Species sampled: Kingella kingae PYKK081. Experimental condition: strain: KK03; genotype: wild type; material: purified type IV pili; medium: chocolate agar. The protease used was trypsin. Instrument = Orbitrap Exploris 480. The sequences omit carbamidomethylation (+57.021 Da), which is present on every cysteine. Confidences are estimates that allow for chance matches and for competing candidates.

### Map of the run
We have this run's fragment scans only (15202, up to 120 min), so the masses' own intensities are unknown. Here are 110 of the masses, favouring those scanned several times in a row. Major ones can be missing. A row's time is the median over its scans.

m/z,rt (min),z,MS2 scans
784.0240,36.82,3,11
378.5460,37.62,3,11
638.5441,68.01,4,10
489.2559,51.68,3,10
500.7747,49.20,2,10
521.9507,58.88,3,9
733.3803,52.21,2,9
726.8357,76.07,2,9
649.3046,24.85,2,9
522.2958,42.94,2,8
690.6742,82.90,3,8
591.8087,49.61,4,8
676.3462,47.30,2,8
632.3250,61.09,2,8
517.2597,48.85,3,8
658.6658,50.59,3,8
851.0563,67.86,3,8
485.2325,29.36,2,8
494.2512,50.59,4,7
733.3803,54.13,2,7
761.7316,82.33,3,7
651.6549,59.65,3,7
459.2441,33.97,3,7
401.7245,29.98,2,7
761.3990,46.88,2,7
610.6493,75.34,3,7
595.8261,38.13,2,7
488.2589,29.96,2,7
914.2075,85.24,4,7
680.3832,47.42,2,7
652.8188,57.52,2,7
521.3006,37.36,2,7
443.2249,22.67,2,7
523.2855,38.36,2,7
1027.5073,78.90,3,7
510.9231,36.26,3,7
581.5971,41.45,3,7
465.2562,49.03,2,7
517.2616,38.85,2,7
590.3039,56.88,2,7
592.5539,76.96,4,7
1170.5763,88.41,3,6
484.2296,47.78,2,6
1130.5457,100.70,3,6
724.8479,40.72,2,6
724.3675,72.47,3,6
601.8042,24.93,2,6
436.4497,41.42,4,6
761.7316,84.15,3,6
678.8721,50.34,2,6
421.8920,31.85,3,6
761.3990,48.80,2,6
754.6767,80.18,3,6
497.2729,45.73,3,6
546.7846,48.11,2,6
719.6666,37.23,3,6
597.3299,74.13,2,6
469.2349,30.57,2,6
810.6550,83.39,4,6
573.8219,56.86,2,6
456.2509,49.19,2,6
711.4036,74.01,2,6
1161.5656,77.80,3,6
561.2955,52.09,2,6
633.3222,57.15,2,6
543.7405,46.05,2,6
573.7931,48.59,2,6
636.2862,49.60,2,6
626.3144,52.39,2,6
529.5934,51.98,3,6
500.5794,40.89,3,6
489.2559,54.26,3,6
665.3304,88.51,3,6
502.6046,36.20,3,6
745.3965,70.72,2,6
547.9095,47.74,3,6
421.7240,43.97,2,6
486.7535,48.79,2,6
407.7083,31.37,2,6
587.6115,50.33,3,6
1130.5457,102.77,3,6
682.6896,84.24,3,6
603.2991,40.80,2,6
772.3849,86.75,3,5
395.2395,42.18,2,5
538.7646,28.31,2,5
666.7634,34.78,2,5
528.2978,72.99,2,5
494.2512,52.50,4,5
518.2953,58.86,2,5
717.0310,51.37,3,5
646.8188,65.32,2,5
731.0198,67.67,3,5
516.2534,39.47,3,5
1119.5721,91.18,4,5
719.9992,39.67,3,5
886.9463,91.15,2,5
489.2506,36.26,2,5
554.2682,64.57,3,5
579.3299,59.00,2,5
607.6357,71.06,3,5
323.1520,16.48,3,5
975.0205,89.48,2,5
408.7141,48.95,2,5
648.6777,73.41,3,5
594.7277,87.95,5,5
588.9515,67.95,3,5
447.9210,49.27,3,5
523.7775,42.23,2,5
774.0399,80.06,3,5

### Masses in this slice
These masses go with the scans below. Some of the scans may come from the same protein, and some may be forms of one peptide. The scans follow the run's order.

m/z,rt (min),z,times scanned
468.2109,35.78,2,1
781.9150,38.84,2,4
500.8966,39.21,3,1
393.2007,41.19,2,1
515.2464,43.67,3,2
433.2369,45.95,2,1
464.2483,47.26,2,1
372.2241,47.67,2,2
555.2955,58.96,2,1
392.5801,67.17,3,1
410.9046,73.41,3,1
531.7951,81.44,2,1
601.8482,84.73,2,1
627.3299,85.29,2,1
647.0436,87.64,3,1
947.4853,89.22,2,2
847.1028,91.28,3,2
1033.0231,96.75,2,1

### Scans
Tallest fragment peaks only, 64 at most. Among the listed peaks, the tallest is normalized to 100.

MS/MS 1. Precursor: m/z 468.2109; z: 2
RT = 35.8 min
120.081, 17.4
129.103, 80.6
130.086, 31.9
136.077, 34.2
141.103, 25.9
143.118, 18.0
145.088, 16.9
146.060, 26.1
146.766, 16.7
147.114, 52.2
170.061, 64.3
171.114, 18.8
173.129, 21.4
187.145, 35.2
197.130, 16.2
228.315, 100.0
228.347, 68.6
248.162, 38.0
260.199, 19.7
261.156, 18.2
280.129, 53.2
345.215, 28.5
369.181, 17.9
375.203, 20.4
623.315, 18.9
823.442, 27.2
Labelled peaks: none made
Match: no confident match

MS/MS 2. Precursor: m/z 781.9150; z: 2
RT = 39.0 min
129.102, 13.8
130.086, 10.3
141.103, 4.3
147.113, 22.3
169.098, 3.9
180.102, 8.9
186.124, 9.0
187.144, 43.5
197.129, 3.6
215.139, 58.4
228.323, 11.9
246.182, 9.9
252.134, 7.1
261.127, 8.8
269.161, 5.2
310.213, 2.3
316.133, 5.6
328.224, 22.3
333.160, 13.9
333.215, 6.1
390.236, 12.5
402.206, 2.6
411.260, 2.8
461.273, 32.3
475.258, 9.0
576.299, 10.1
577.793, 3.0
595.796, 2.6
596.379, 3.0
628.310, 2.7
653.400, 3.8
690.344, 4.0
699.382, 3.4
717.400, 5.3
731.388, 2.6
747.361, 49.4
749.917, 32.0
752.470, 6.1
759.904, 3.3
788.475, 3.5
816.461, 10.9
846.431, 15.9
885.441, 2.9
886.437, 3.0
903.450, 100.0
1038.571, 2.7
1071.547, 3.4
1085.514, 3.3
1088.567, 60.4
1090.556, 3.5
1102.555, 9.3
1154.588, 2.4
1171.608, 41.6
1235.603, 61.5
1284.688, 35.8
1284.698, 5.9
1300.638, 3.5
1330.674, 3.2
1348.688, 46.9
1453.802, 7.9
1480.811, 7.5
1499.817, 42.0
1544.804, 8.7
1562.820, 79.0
Labelled peaks: none made
Match: unidentified

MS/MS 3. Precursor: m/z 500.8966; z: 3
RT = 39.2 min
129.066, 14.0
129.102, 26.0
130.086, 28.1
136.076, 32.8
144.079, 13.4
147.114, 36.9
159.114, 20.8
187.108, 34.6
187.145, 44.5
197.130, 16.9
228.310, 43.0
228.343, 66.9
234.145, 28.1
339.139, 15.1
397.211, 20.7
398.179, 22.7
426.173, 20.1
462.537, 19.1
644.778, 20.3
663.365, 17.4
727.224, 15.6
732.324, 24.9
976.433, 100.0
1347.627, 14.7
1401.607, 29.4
Labelled peaks:
mz,ion
129.102,y1-H2O
130.086,y1-NH3
136.076,immonium Y
147.114,y1
159.114,a2
187.108,b2
234.145,y2
397.211,y3
426.173,int SSNH
732.324,y6
976.433,y8
1401.607,y12
Match: VSSNHPFYGDYSK
Match confidence: 99%

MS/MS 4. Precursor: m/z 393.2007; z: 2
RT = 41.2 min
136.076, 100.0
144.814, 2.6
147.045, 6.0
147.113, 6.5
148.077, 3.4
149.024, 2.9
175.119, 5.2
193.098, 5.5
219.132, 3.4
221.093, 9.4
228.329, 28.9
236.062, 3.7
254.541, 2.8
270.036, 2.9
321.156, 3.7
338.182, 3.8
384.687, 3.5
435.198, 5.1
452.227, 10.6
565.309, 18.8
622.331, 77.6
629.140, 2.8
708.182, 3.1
Labelled peaks:
mz,ion
136.076,immonium Y
175.119,y1
193.098,a2
221.093,b2
384.687,prec-NH3++
565.309,y5
622.331,y6
Match: YGFVSGR
Match confidence: 30%

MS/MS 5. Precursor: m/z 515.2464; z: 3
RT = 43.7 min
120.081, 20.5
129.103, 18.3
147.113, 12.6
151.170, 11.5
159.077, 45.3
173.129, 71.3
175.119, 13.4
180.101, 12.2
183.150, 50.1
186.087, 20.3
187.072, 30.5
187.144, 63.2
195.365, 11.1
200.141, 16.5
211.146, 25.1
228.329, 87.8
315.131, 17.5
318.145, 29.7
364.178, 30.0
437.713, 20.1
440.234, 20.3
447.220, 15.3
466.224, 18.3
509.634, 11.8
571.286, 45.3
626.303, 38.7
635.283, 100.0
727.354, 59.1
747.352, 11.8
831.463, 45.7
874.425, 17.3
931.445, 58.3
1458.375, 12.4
Labelled peaks:
mz,ion
120.081,immonium F
159.077,a2
175.119,y1
187.072,b2
315.131,b3
364.178,y7++
437.713,y8++
440.234,y4
466.224,y9++
626.303,y6
727.354,y7
874.425,y8
931.445,y9
Match: DAQANLGFTGEHGAR
Match confidence: 99%

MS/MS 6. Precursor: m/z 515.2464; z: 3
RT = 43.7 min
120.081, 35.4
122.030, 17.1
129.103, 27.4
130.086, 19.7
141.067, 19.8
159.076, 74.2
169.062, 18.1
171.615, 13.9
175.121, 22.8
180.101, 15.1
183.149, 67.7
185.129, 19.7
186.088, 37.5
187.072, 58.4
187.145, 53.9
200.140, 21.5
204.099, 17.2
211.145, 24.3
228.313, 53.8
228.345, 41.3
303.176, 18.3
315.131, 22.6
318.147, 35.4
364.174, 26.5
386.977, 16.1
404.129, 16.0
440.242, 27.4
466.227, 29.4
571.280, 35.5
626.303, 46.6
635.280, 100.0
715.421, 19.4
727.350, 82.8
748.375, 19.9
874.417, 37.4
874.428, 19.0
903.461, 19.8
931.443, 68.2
The same precursor as scan 5 and at about the same time. Recurring here: scan 5's y1, y4, y6, y7, y7++, y8, y9 and y9++.
Labelled peaks:
mz,ion
120.081,immonium F
159.076,a2
169.062,b2-H2O
175.121,y1
186.088,int AN
187.072,b2
303.176,y3
315.131,b3
364.174,y7++
440.242,y4
466.227,y9++
571.280,y11-NH3++
626.303,y6
727.350,y7
874.417,y8
931.443,y9
Match: DAQANLGFTGEHGAR
Match confidence: 99%

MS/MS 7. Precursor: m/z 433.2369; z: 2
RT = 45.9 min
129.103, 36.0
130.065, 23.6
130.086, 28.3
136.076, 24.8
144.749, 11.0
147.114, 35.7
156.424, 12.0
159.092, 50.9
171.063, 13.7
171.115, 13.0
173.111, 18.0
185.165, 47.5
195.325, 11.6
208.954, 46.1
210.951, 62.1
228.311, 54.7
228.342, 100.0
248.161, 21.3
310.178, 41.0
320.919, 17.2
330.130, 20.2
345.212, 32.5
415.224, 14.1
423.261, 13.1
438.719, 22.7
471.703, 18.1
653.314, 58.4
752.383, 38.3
Labelled peaks:
mz,ion
129.103,y1-H2O
130.086,y1-NH3
136.076,immonium Y
147.114,y1
185.165,a2
310.178,y2
330.130,int VDD
423.261,y3
653.314,y5
752.383,y6
Match: IVDDIYK
Match confidence: 90%

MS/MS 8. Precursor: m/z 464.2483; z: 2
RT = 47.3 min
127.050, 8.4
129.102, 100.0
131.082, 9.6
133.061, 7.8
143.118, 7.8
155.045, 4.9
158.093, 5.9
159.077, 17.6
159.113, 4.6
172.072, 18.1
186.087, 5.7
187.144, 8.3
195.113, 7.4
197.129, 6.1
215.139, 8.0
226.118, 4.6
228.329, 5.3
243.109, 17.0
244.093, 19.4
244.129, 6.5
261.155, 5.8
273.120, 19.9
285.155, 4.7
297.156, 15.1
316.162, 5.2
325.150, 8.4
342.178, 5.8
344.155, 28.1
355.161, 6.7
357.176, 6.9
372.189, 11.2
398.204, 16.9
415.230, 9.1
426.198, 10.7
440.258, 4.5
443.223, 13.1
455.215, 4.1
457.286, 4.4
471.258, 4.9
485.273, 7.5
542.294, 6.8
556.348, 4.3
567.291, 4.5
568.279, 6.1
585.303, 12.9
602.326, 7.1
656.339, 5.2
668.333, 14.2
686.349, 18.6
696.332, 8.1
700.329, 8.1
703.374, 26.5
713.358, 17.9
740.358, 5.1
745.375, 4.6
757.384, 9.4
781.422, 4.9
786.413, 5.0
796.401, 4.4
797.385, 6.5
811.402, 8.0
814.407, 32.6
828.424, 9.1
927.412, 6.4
Labelled peaks: none made
Match: unassigned

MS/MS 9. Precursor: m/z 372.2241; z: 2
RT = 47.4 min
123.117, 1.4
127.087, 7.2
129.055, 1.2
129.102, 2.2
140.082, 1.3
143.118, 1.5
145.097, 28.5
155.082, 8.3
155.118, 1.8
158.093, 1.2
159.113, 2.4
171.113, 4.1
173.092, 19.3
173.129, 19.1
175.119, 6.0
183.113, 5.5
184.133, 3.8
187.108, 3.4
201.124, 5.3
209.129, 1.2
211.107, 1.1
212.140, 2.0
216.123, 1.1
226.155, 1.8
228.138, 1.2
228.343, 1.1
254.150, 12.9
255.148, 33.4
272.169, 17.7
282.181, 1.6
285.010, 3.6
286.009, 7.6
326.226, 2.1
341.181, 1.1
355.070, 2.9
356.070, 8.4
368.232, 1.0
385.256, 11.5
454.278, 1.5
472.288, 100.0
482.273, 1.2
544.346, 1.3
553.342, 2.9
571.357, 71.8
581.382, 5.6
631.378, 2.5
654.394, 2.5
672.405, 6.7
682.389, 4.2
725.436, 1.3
Labelled peaks: none made
Match: no peptide assigned

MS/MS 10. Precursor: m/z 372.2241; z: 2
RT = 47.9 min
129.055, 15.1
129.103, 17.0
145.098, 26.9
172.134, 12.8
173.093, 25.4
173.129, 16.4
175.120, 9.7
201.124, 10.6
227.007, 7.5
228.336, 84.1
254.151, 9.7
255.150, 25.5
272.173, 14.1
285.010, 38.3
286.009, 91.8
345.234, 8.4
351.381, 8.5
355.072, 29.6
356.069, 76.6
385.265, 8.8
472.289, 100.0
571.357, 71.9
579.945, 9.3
Labelled peaks:
mz,ion
175.120,y1
254.151,b3-H2O
255.150,y2-NH3
272.173,y2
472.289,y4
Match: TLGLSPR
Match confidence: 40%

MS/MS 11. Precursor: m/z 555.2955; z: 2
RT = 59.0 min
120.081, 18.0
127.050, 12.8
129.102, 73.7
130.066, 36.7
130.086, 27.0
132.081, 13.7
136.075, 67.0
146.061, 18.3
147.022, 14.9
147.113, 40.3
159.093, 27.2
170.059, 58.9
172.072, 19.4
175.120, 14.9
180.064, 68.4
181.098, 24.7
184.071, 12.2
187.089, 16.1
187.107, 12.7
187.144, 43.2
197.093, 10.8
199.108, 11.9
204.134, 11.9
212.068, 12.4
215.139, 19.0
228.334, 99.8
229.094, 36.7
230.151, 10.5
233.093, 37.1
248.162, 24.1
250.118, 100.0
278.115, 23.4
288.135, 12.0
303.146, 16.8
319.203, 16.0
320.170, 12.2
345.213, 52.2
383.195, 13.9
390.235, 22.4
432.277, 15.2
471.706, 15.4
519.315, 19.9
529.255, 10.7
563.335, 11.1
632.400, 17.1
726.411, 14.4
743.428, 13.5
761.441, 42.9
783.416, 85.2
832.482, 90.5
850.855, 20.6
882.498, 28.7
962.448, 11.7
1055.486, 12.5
Labelled peaks:
mz,ion
129.102,y1-H2O
130.086,y1-NH3
136.075,immonium Y
147.113,y1
230.151,y2-H2O
248.162,y2
250.118,a2
278.115,b2
319.203,y3
432.277,y4
519.315,y5
632.400,y6
743.428,y7-H2O
761.441,y7
832.482,y8
Match: NYAELSLATK
Match confidence: 99%

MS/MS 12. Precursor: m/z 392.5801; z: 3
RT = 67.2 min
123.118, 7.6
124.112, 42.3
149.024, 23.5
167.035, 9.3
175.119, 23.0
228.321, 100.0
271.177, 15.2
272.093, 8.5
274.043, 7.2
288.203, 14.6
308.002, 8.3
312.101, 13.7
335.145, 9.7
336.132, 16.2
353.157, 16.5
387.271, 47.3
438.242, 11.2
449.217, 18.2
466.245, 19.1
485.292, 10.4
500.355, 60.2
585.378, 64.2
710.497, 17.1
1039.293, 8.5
Labelled peaks:
mz,ion
175.119,y1
271.177,y2-NH3
288.203,y2
335.145,b3-H2O
336.132,b3-NH3
353.157,b3
387.271,y3
449.217,b4-NH3
466.245,b4
500.355,y4
710.497,y6
Match: QSHLPLLVIR
Match confidence: 99%

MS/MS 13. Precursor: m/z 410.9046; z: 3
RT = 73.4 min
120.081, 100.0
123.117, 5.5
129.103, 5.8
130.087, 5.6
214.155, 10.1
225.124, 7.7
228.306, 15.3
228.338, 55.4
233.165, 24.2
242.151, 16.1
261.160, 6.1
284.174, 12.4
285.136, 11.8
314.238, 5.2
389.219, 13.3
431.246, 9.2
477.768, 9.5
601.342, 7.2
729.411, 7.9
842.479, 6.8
Labelled peaks:
mz,ion
120.081,immonium F
129.103,y1-H2O
130.087,y1-NH3
214.155,int LQ-CO
233.165,a2
242.151,int LQ
261.160,b2
284.174,y2
285.136,int FH
389.219,b3
431.246,y3
601.342,y5
729.411,y6
842.479,y7
Match: FLQLQAVFHK
Match confidence: 99%

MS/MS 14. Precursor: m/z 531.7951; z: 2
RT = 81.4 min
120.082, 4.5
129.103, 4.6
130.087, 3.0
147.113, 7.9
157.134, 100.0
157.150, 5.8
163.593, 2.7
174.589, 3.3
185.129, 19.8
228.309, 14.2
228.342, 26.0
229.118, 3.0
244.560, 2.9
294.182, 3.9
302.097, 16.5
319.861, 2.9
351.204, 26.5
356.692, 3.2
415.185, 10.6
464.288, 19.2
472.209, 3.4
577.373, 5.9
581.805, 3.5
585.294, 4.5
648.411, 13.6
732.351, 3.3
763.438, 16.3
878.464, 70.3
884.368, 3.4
Labelled peaks:
mz,ion
120.082,immonium F
129.103,y1-H2O
130.087,y1-NH3
147.113,y1
157.134,a2
185.129,b2
229.118,int ID
294.182,y2
302.097,int DDA
351.204,y3
415.185,b4
464.288,y4
577.373,y5
648.411,y6
763.438,y7
878.464,y8
Match: AIDDALLGFK
Match confidence: 99%

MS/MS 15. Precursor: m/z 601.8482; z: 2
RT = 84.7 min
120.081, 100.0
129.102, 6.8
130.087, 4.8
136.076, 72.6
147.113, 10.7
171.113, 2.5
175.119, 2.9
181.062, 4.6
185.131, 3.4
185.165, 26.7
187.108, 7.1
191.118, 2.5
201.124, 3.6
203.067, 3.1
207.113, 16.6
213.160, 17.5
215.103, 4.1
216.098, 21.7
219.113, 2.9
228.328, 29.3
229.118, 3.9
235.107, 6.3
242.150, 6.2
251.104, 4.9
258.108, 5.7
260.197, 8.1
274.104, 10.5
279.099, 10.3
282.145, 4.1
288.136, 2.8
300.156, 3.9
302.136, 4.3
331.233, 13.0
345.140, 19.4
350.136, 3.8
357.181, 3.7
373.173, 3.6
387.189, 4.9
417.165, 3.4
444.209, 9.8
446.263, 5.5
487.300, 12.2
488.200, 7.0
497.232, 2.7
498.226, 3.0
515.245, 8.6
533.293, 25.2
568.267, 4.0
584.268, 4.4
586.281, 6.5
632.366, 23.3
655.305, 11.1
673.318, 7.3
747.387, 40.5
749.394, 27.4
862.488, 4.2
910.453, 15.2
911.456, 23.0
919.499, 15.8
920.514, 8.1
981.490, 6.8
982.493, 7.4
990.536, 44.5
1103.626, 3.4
Labelled peaks:
mz,ion
120.081,immonium F
175.119,y1
185.165,a2
213.160,b2
242.150,int LAG
300.156,int DIA
487.300,y4
749.394,y6
862.488,y7
919.499,y8
990.536,y9
1103.626,y10
Match: VLAGLFDIAQR
Match confidence: 99%
Likely also present: SQEVAASFAYDVSDALK [z=3] - y1 147.113, b2 216.098, y2 260.197, y3 331.233, b3 345.140, b4 444.209, y4 446.263, b5 515.245, y5 533.293, b6 586.281, y6 632.366, b7 673.318, y7 747.387, y8 910.453, y9 981.490

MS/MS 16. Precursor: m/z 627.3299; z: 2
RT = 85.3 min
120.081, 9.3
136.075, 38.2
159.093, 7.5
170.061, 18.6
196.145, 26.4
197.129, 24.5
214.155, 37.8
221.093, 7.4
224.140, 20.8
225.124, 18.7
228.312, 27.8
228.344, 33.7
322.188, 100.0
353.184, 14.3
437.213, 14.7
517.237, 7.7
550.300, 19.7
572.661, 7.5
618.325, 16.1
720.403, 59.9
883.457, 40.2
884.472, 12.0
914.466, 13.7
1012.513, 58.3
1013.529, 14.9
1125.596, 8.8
Labelled peaks:
mz,ion
120.081,immonium F
136.075,immonium Y
214.155,a2
221.093,int YG
224.140,b2-H2O
225.124,b2-NH3
322.188,y2
353.184,b3-H2O
437.213,y3
517.237,b4-NH3
550.300,y4
618.325,prec-H2O++
720.403,y6
883.457,y7
914.466,b8-H2O
1012.513,y8
1125.596,y9
Match: QLEYGLLDFR
Match confidence: 99%

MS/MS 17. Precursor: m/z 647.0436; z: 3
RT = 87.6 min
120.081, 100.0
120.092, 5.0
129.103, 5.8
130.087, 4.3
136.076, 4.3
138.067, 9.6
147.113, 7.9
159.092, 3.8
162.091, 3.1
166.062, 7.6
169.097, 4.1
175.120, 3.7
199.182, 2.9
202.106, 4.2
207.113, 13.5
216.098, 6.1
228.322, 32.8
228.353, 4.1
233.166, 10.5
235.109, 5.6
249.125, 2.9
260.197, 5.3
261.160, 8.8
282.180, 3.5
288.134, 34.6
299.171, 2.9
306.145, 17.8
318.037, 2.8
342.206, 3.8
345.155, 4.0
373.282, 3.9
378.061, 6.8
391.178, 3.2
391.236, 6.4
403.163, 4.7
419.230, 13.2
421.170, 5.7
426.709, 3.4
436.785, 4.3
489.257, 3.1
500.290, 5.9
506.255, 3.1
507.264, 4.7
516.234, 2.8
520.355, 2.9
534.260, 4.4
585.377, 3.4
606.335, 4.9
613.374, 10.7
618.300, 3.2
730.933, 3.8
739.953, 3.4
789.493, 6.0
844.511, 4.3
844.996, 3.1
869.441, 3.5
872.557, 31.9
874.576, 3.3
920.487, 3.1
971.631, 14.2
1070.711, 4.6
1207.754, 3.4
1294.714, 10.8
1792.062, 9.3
Labelled peaks:
mz,ion
120.081,immonium F
129.103,y1-H2O
130.087,y1-NH3
147.113,y1
169.097,int PA
207.113,a2
216.098,int SQ
233.166,int FL-CO
235.109,b2
260.197,y2
261.160,int FL
282.180,int PAI
299.171,int VQA
345.155,b3-H2O
373.282,y3
426.709,b8-NH3++
436.785,y8++
500.290,int PAIAF
520.355,y4
613.374,int PAIAFL
730.933,y14-NH3++
844.511,y16-NH3++
869.441,b8
872.557,y8
971.631,y9
1070.711,y10
1207.754,y11
1792.062,y17
Match: FSQVQAAHVVPAIAFLIK
Match confidence: 99%

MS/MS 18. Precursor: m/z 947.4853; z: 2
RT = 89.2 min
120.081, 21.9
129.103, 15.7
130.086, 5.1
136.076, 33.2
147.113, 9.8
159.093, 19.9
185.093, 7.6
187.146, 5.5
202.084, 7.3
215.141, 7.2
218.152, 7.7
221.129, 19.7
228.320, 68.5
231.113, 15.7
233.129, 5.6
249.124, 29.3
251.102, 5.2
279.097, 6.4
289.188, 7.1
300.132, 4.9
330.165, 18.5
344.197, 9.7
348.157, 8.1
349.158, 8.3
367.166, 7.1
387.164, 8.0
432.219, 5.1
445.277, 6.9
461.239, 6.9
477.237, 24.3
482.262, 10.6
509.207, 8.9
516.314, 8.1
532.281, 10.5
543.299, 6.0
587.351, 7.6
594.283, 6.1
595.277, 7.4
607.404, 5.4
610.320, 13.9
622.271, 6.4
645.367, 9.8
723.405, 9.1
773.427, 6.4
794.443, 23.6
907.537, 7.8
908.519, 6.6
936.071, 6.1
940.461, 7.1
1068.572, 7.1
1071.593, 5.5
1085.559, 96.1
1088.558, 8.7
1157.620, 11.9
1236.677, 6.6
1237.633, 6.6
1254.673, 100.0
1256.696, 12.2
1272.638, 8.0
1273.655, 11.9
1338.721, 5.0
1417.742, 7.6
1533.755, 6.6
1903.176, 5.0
Labelled peaks:
mz,ion
120.081,immonium F
129.103,y1-H2O
130.086,y1-NH3
136.076,immonium Y
147.113,y1
185.093,int PS
187.146,int TL-CO
215.141,int TL
218.152,y2
221.129,a2
231.113,b2-H2O
249.124,b2
251.102,int SY
279.097,int DY
330.165,int TLD
344.197,b3-H2O
348.157,int YPS
461.239,int PSYI
477.237,b4
482.262,y4
532.281,int PSYIA
610.320,y5
723.405,y6
794.443,y7
907.537,y8
1157.620,y10
1236.677,y11-H2O
1254.673,y11
1417.742,y12
Match: FTLDYPSYIAIQTYAK
Match confidence: 99%

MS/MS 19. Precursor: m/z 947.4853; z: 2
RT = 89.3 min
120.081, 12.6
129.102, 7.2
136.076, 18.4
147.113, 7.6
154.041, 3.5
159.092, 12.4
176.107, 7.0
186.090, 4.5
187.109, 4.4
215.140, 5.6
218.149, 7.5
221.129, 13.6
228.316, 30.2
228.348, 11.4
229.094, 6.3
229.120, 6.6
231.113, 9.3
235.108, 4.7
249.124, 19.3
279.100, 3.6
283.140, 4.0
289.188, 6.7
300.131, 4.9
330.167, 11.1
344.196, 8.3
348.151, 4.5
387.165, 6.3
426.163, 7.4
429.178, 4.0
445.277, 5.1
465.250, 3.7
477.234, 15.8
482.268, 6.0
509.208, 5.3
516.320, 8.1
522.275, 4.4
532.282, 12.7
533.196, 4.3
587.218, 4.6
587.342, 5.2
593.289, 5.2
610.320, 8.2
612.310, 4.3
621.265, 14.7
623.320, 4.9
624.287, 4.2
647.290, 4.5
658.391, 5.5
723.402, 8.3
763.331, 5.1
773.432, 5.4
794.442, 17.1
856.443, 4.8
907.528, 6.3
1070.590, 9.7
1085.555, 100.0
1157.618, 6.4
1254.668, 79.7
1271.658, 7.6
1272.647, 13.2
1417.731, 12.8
The same precursor as scan 18 and at about the same time. Shared peaks include that scan's y4, y5, y6, y7, y8, y10, y11 and y12.
Labelled peaks:
mz,ion
120.081,immonium F
129.102,y1-H2O
136.076,immonium Y
147.113,y1
215.140,int TL
218.149,y2
221.129,a2
229.120,int LD
231.113,b2-H2O
235.108,int YA
249.124,b2
279.100,int DY
330.167,int TLD
344.196,b3-H2O
477.234,b4
482.268,y4
593.289,y5-NH3
610.320,y5
723.402,y6
794.442,y7
907.528,y8
1070.590,y9
1157.618,y10
1254.668,y11
1417.731,y12
Match: FTLDYPSYIAIQTYAK
Match confidence: 99%

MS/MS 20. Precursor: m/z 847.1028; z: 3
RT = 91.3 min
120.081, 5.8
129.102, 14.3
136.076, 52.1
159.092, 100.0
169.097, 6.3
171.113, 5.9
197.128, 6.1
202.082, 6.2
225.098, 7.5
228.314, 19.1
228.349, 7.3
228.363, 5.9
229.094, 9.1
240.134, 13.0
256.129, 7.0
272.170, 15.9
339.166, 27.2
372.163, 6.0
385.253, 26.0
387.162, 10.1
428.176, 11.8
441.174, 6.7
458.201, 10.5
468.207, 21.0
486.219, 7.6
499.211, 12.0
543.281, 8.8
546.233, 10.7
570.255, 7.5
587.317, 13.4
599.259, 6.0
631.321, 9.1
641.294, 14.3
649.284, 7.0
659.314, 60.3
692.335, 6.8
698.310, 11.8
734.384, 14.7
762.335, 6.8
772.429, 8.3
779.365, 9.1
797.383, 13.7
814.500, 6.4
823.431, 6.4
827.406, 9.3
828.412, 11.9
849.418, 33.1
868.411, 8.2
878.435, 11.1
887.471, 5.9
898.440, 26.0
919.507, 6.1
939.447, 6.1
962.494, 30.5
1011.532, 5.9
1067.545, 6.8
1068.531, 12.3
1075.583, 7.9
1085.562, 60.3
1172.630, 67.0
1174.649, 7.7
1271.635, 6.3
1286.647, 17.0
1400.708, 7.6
Labelled peaks:
mz,ion
120.081,immonium F
136.076,immonium Y
169.097,int PA
225.098,b2
229.094,b4-H2O++
240.134,int PAA
272.170,y2
385.253,y3
546.233,b5
587.317,y5
631.321,a6
641.294,b6-H2O
659.314,b6
692.335,y12-NH3++
734.384,y6
827.406,b8
849.418,y7
898.440,b9
962.494,y8
1011.532,b10
1075.583,y9
1172.630,y10
1400.708,y12
Match: HSSYAIPAALQNNPLLDFSDLPR
Match confidence: 99%

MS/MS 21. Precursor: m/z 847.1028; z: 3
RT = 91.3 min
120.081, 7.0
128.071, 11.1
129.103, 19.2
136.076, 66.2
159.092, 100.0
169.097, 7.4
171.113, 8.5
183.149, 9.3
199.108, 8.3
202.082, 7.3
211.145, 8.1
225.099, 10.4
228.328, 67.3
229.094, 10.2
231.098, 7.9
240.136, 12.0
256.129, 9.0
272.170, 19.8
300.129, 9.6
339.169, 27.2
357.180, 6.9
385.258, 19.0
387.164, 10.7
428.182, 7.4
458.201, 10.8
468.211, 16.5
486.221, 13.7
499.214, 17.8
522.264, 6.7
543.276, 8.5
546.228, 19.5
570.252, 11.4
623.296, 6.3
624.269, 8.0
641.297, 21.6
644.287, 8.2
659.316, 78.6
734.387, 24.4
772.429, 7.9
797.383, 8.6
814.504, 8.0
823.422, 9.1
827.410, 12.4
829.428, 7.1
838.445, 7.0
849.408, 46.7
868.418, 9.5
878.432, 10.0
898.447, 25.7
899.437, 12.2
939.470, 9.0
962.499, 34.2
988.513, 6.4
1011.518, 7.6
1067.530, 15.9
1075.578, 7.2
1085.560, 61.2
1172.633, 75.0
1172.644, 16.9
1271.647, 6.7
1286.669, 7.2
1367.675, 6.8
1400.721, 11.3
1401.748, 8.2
Same precursor as scan 20 and at about the same time. The peaks in common include that scan's y2, y3, y6, y7, y8, y9, y10 and y12.
Labelled peaks:
mz,ion
120.081,immonium F
136.076,immonium Y
169.097,int PA
183.149,int IP-CO
211.145,int IP
225.099,b2
229.094,b4-H2O++
240.136,int PAA
272.170,y2
385.258,y3
546.228,b5
641.297,b6-H2O
659.316,b6
734.387,y6
827.410,b8
849.408,y7
898.447,b9
962.499,y8
1011.518,b10
1075.578,y9
1172.633,y10
1286.669,y11
1367.675,b13
1400.721,y12
Match: HSSYAIPAALQNNPLLDFSDLPR
Match confidence: 99%

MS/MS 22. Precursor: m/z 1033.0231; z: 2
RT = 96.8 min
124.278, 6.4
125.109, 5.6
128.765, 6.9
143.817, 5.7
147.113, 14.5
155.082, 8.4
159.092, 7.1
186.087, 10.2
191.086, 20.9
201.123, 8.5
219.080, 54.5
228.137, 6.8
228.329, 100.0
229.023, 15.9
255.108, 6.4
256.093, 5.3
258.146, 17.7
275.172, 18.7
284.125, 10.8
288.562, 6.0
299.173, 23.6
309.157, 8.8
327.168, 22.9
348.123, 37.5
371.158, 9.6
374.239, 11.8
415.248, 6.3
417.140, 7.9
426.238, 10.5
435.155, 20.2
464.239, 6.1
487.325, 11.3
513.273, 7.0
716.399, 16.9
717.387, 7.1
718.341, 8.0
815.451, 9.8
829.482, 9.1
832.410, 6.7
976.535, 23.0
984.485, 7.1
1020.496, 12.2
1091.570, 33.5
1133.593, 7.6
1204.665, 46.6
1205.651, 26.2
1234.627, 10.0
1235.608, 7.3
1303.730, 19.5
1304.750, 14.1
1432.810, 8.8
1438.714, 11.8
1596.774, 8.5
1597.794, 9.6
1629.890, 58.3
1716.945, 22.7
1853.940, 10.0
Labelled peaks:
mz,ion
147.113,y1
155.082,b2-CH4SO
191.086,a2
219.080,b2
228.137,int QV
258.146,y2-NH3
275.172,y2
284.125,b3-CH4SO
309.157,int PTQ-H2O
327.168,int PTQ
348.123,b3
371.158,b4-CH4SO
374.239,y3
417.140,b4-H2O
426.238,int PTQV
435.155,b4
487.325,y4
716.399,y6
815.451,y14++
829.482,y7
976.535,y8
1091.570,y9
1204.665,y10
1303.730,y11
1629.890,y14
1716.945,y15
1853.940,b17-CH4SO
Match: M[+15.9949]AESPTQVLDFLNDLVQK with an M+1 precursor
Match confidence: 99%

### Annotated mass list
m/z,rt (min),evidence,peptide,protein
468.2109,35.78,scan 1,unlabelled,-
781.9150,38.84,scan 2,unlabelled,-
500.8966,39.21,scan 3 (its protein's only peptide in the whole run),VSSNHPFYGDYSK,TPR repeat-containing protein NMB0313 (A0AAX2J3I2) (rests on one peptide)
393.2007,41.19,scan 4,YGFVSGR (only a guess),"thrC, if the peptide is right"
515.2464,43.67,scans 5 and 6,DAQANLGFTGEHGAR,Heme oxygenase (A0AAX2J4S8)
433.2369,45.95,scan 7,IVDDIYK,Heme oxygenase (A0AAX2J4S8)
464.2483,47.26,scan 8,unlabelled,-
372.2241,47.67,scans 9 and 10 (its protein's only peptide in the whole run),TLGLSPR (only a guess),"lolE, if the peptide is right (rests on one peptide)"
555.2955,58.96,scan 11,NYAELSLATK,oligopeptidase A (A0AAX2J010)
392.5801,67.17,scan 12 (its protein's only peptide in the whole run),QSHLPLLVIR,Universal stress protein (A0AAX2J3T6) (rests on one peptide)
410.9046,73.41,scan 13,FLQLQAVFHK,Heme oxygenase (A0AAX2J4S8)
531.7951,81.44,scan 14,AIDDALLGFK,oligopeptidase A (A0AAX2J010)
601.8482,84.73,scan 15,VLAGLFDIAQR,oligopeptidase A (A0AAX2J010)
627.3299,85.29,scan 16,QLEYGLLDFR,oligopeptidase A (A0AAX2J010)
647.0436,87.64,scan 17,FSQVQAAHVVPAIAFLIK,oligopeptidase A (A0AAX2J010)
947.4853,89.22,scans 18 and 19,FTLDYPSYIAIQTYAK,oligopeptidase A (A0AAX2J010)
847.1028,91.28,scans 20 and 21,HSSYAIPAALQNNPLLDFSDLPR,oligopeptidase A (A0AAX2J010)
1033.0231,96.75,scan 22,M[+15.9949]AESPTQVLDFLNDLVQK with an M+1 precursor,oligopeptidase A (A0AAX2J010)

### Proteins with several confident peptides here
- Scans 5, 6, 7 and 13: 3 peptides of Heme oxygenase (NCTC10529_00751, A0AAX2J4S8). These scans cover residues 41-57 and 123-137 of its 192 residues.
- Scans 11, 14, 15, 16, 17, 18, 19, 20, 21 and 22: 8 peptides of oligopeptidase A (prlC_1, A0AAX2J010). These scans cover residues 28-68, 162-171, 245-260, 305-332, 390-400 and 578-587 of its 705 residues.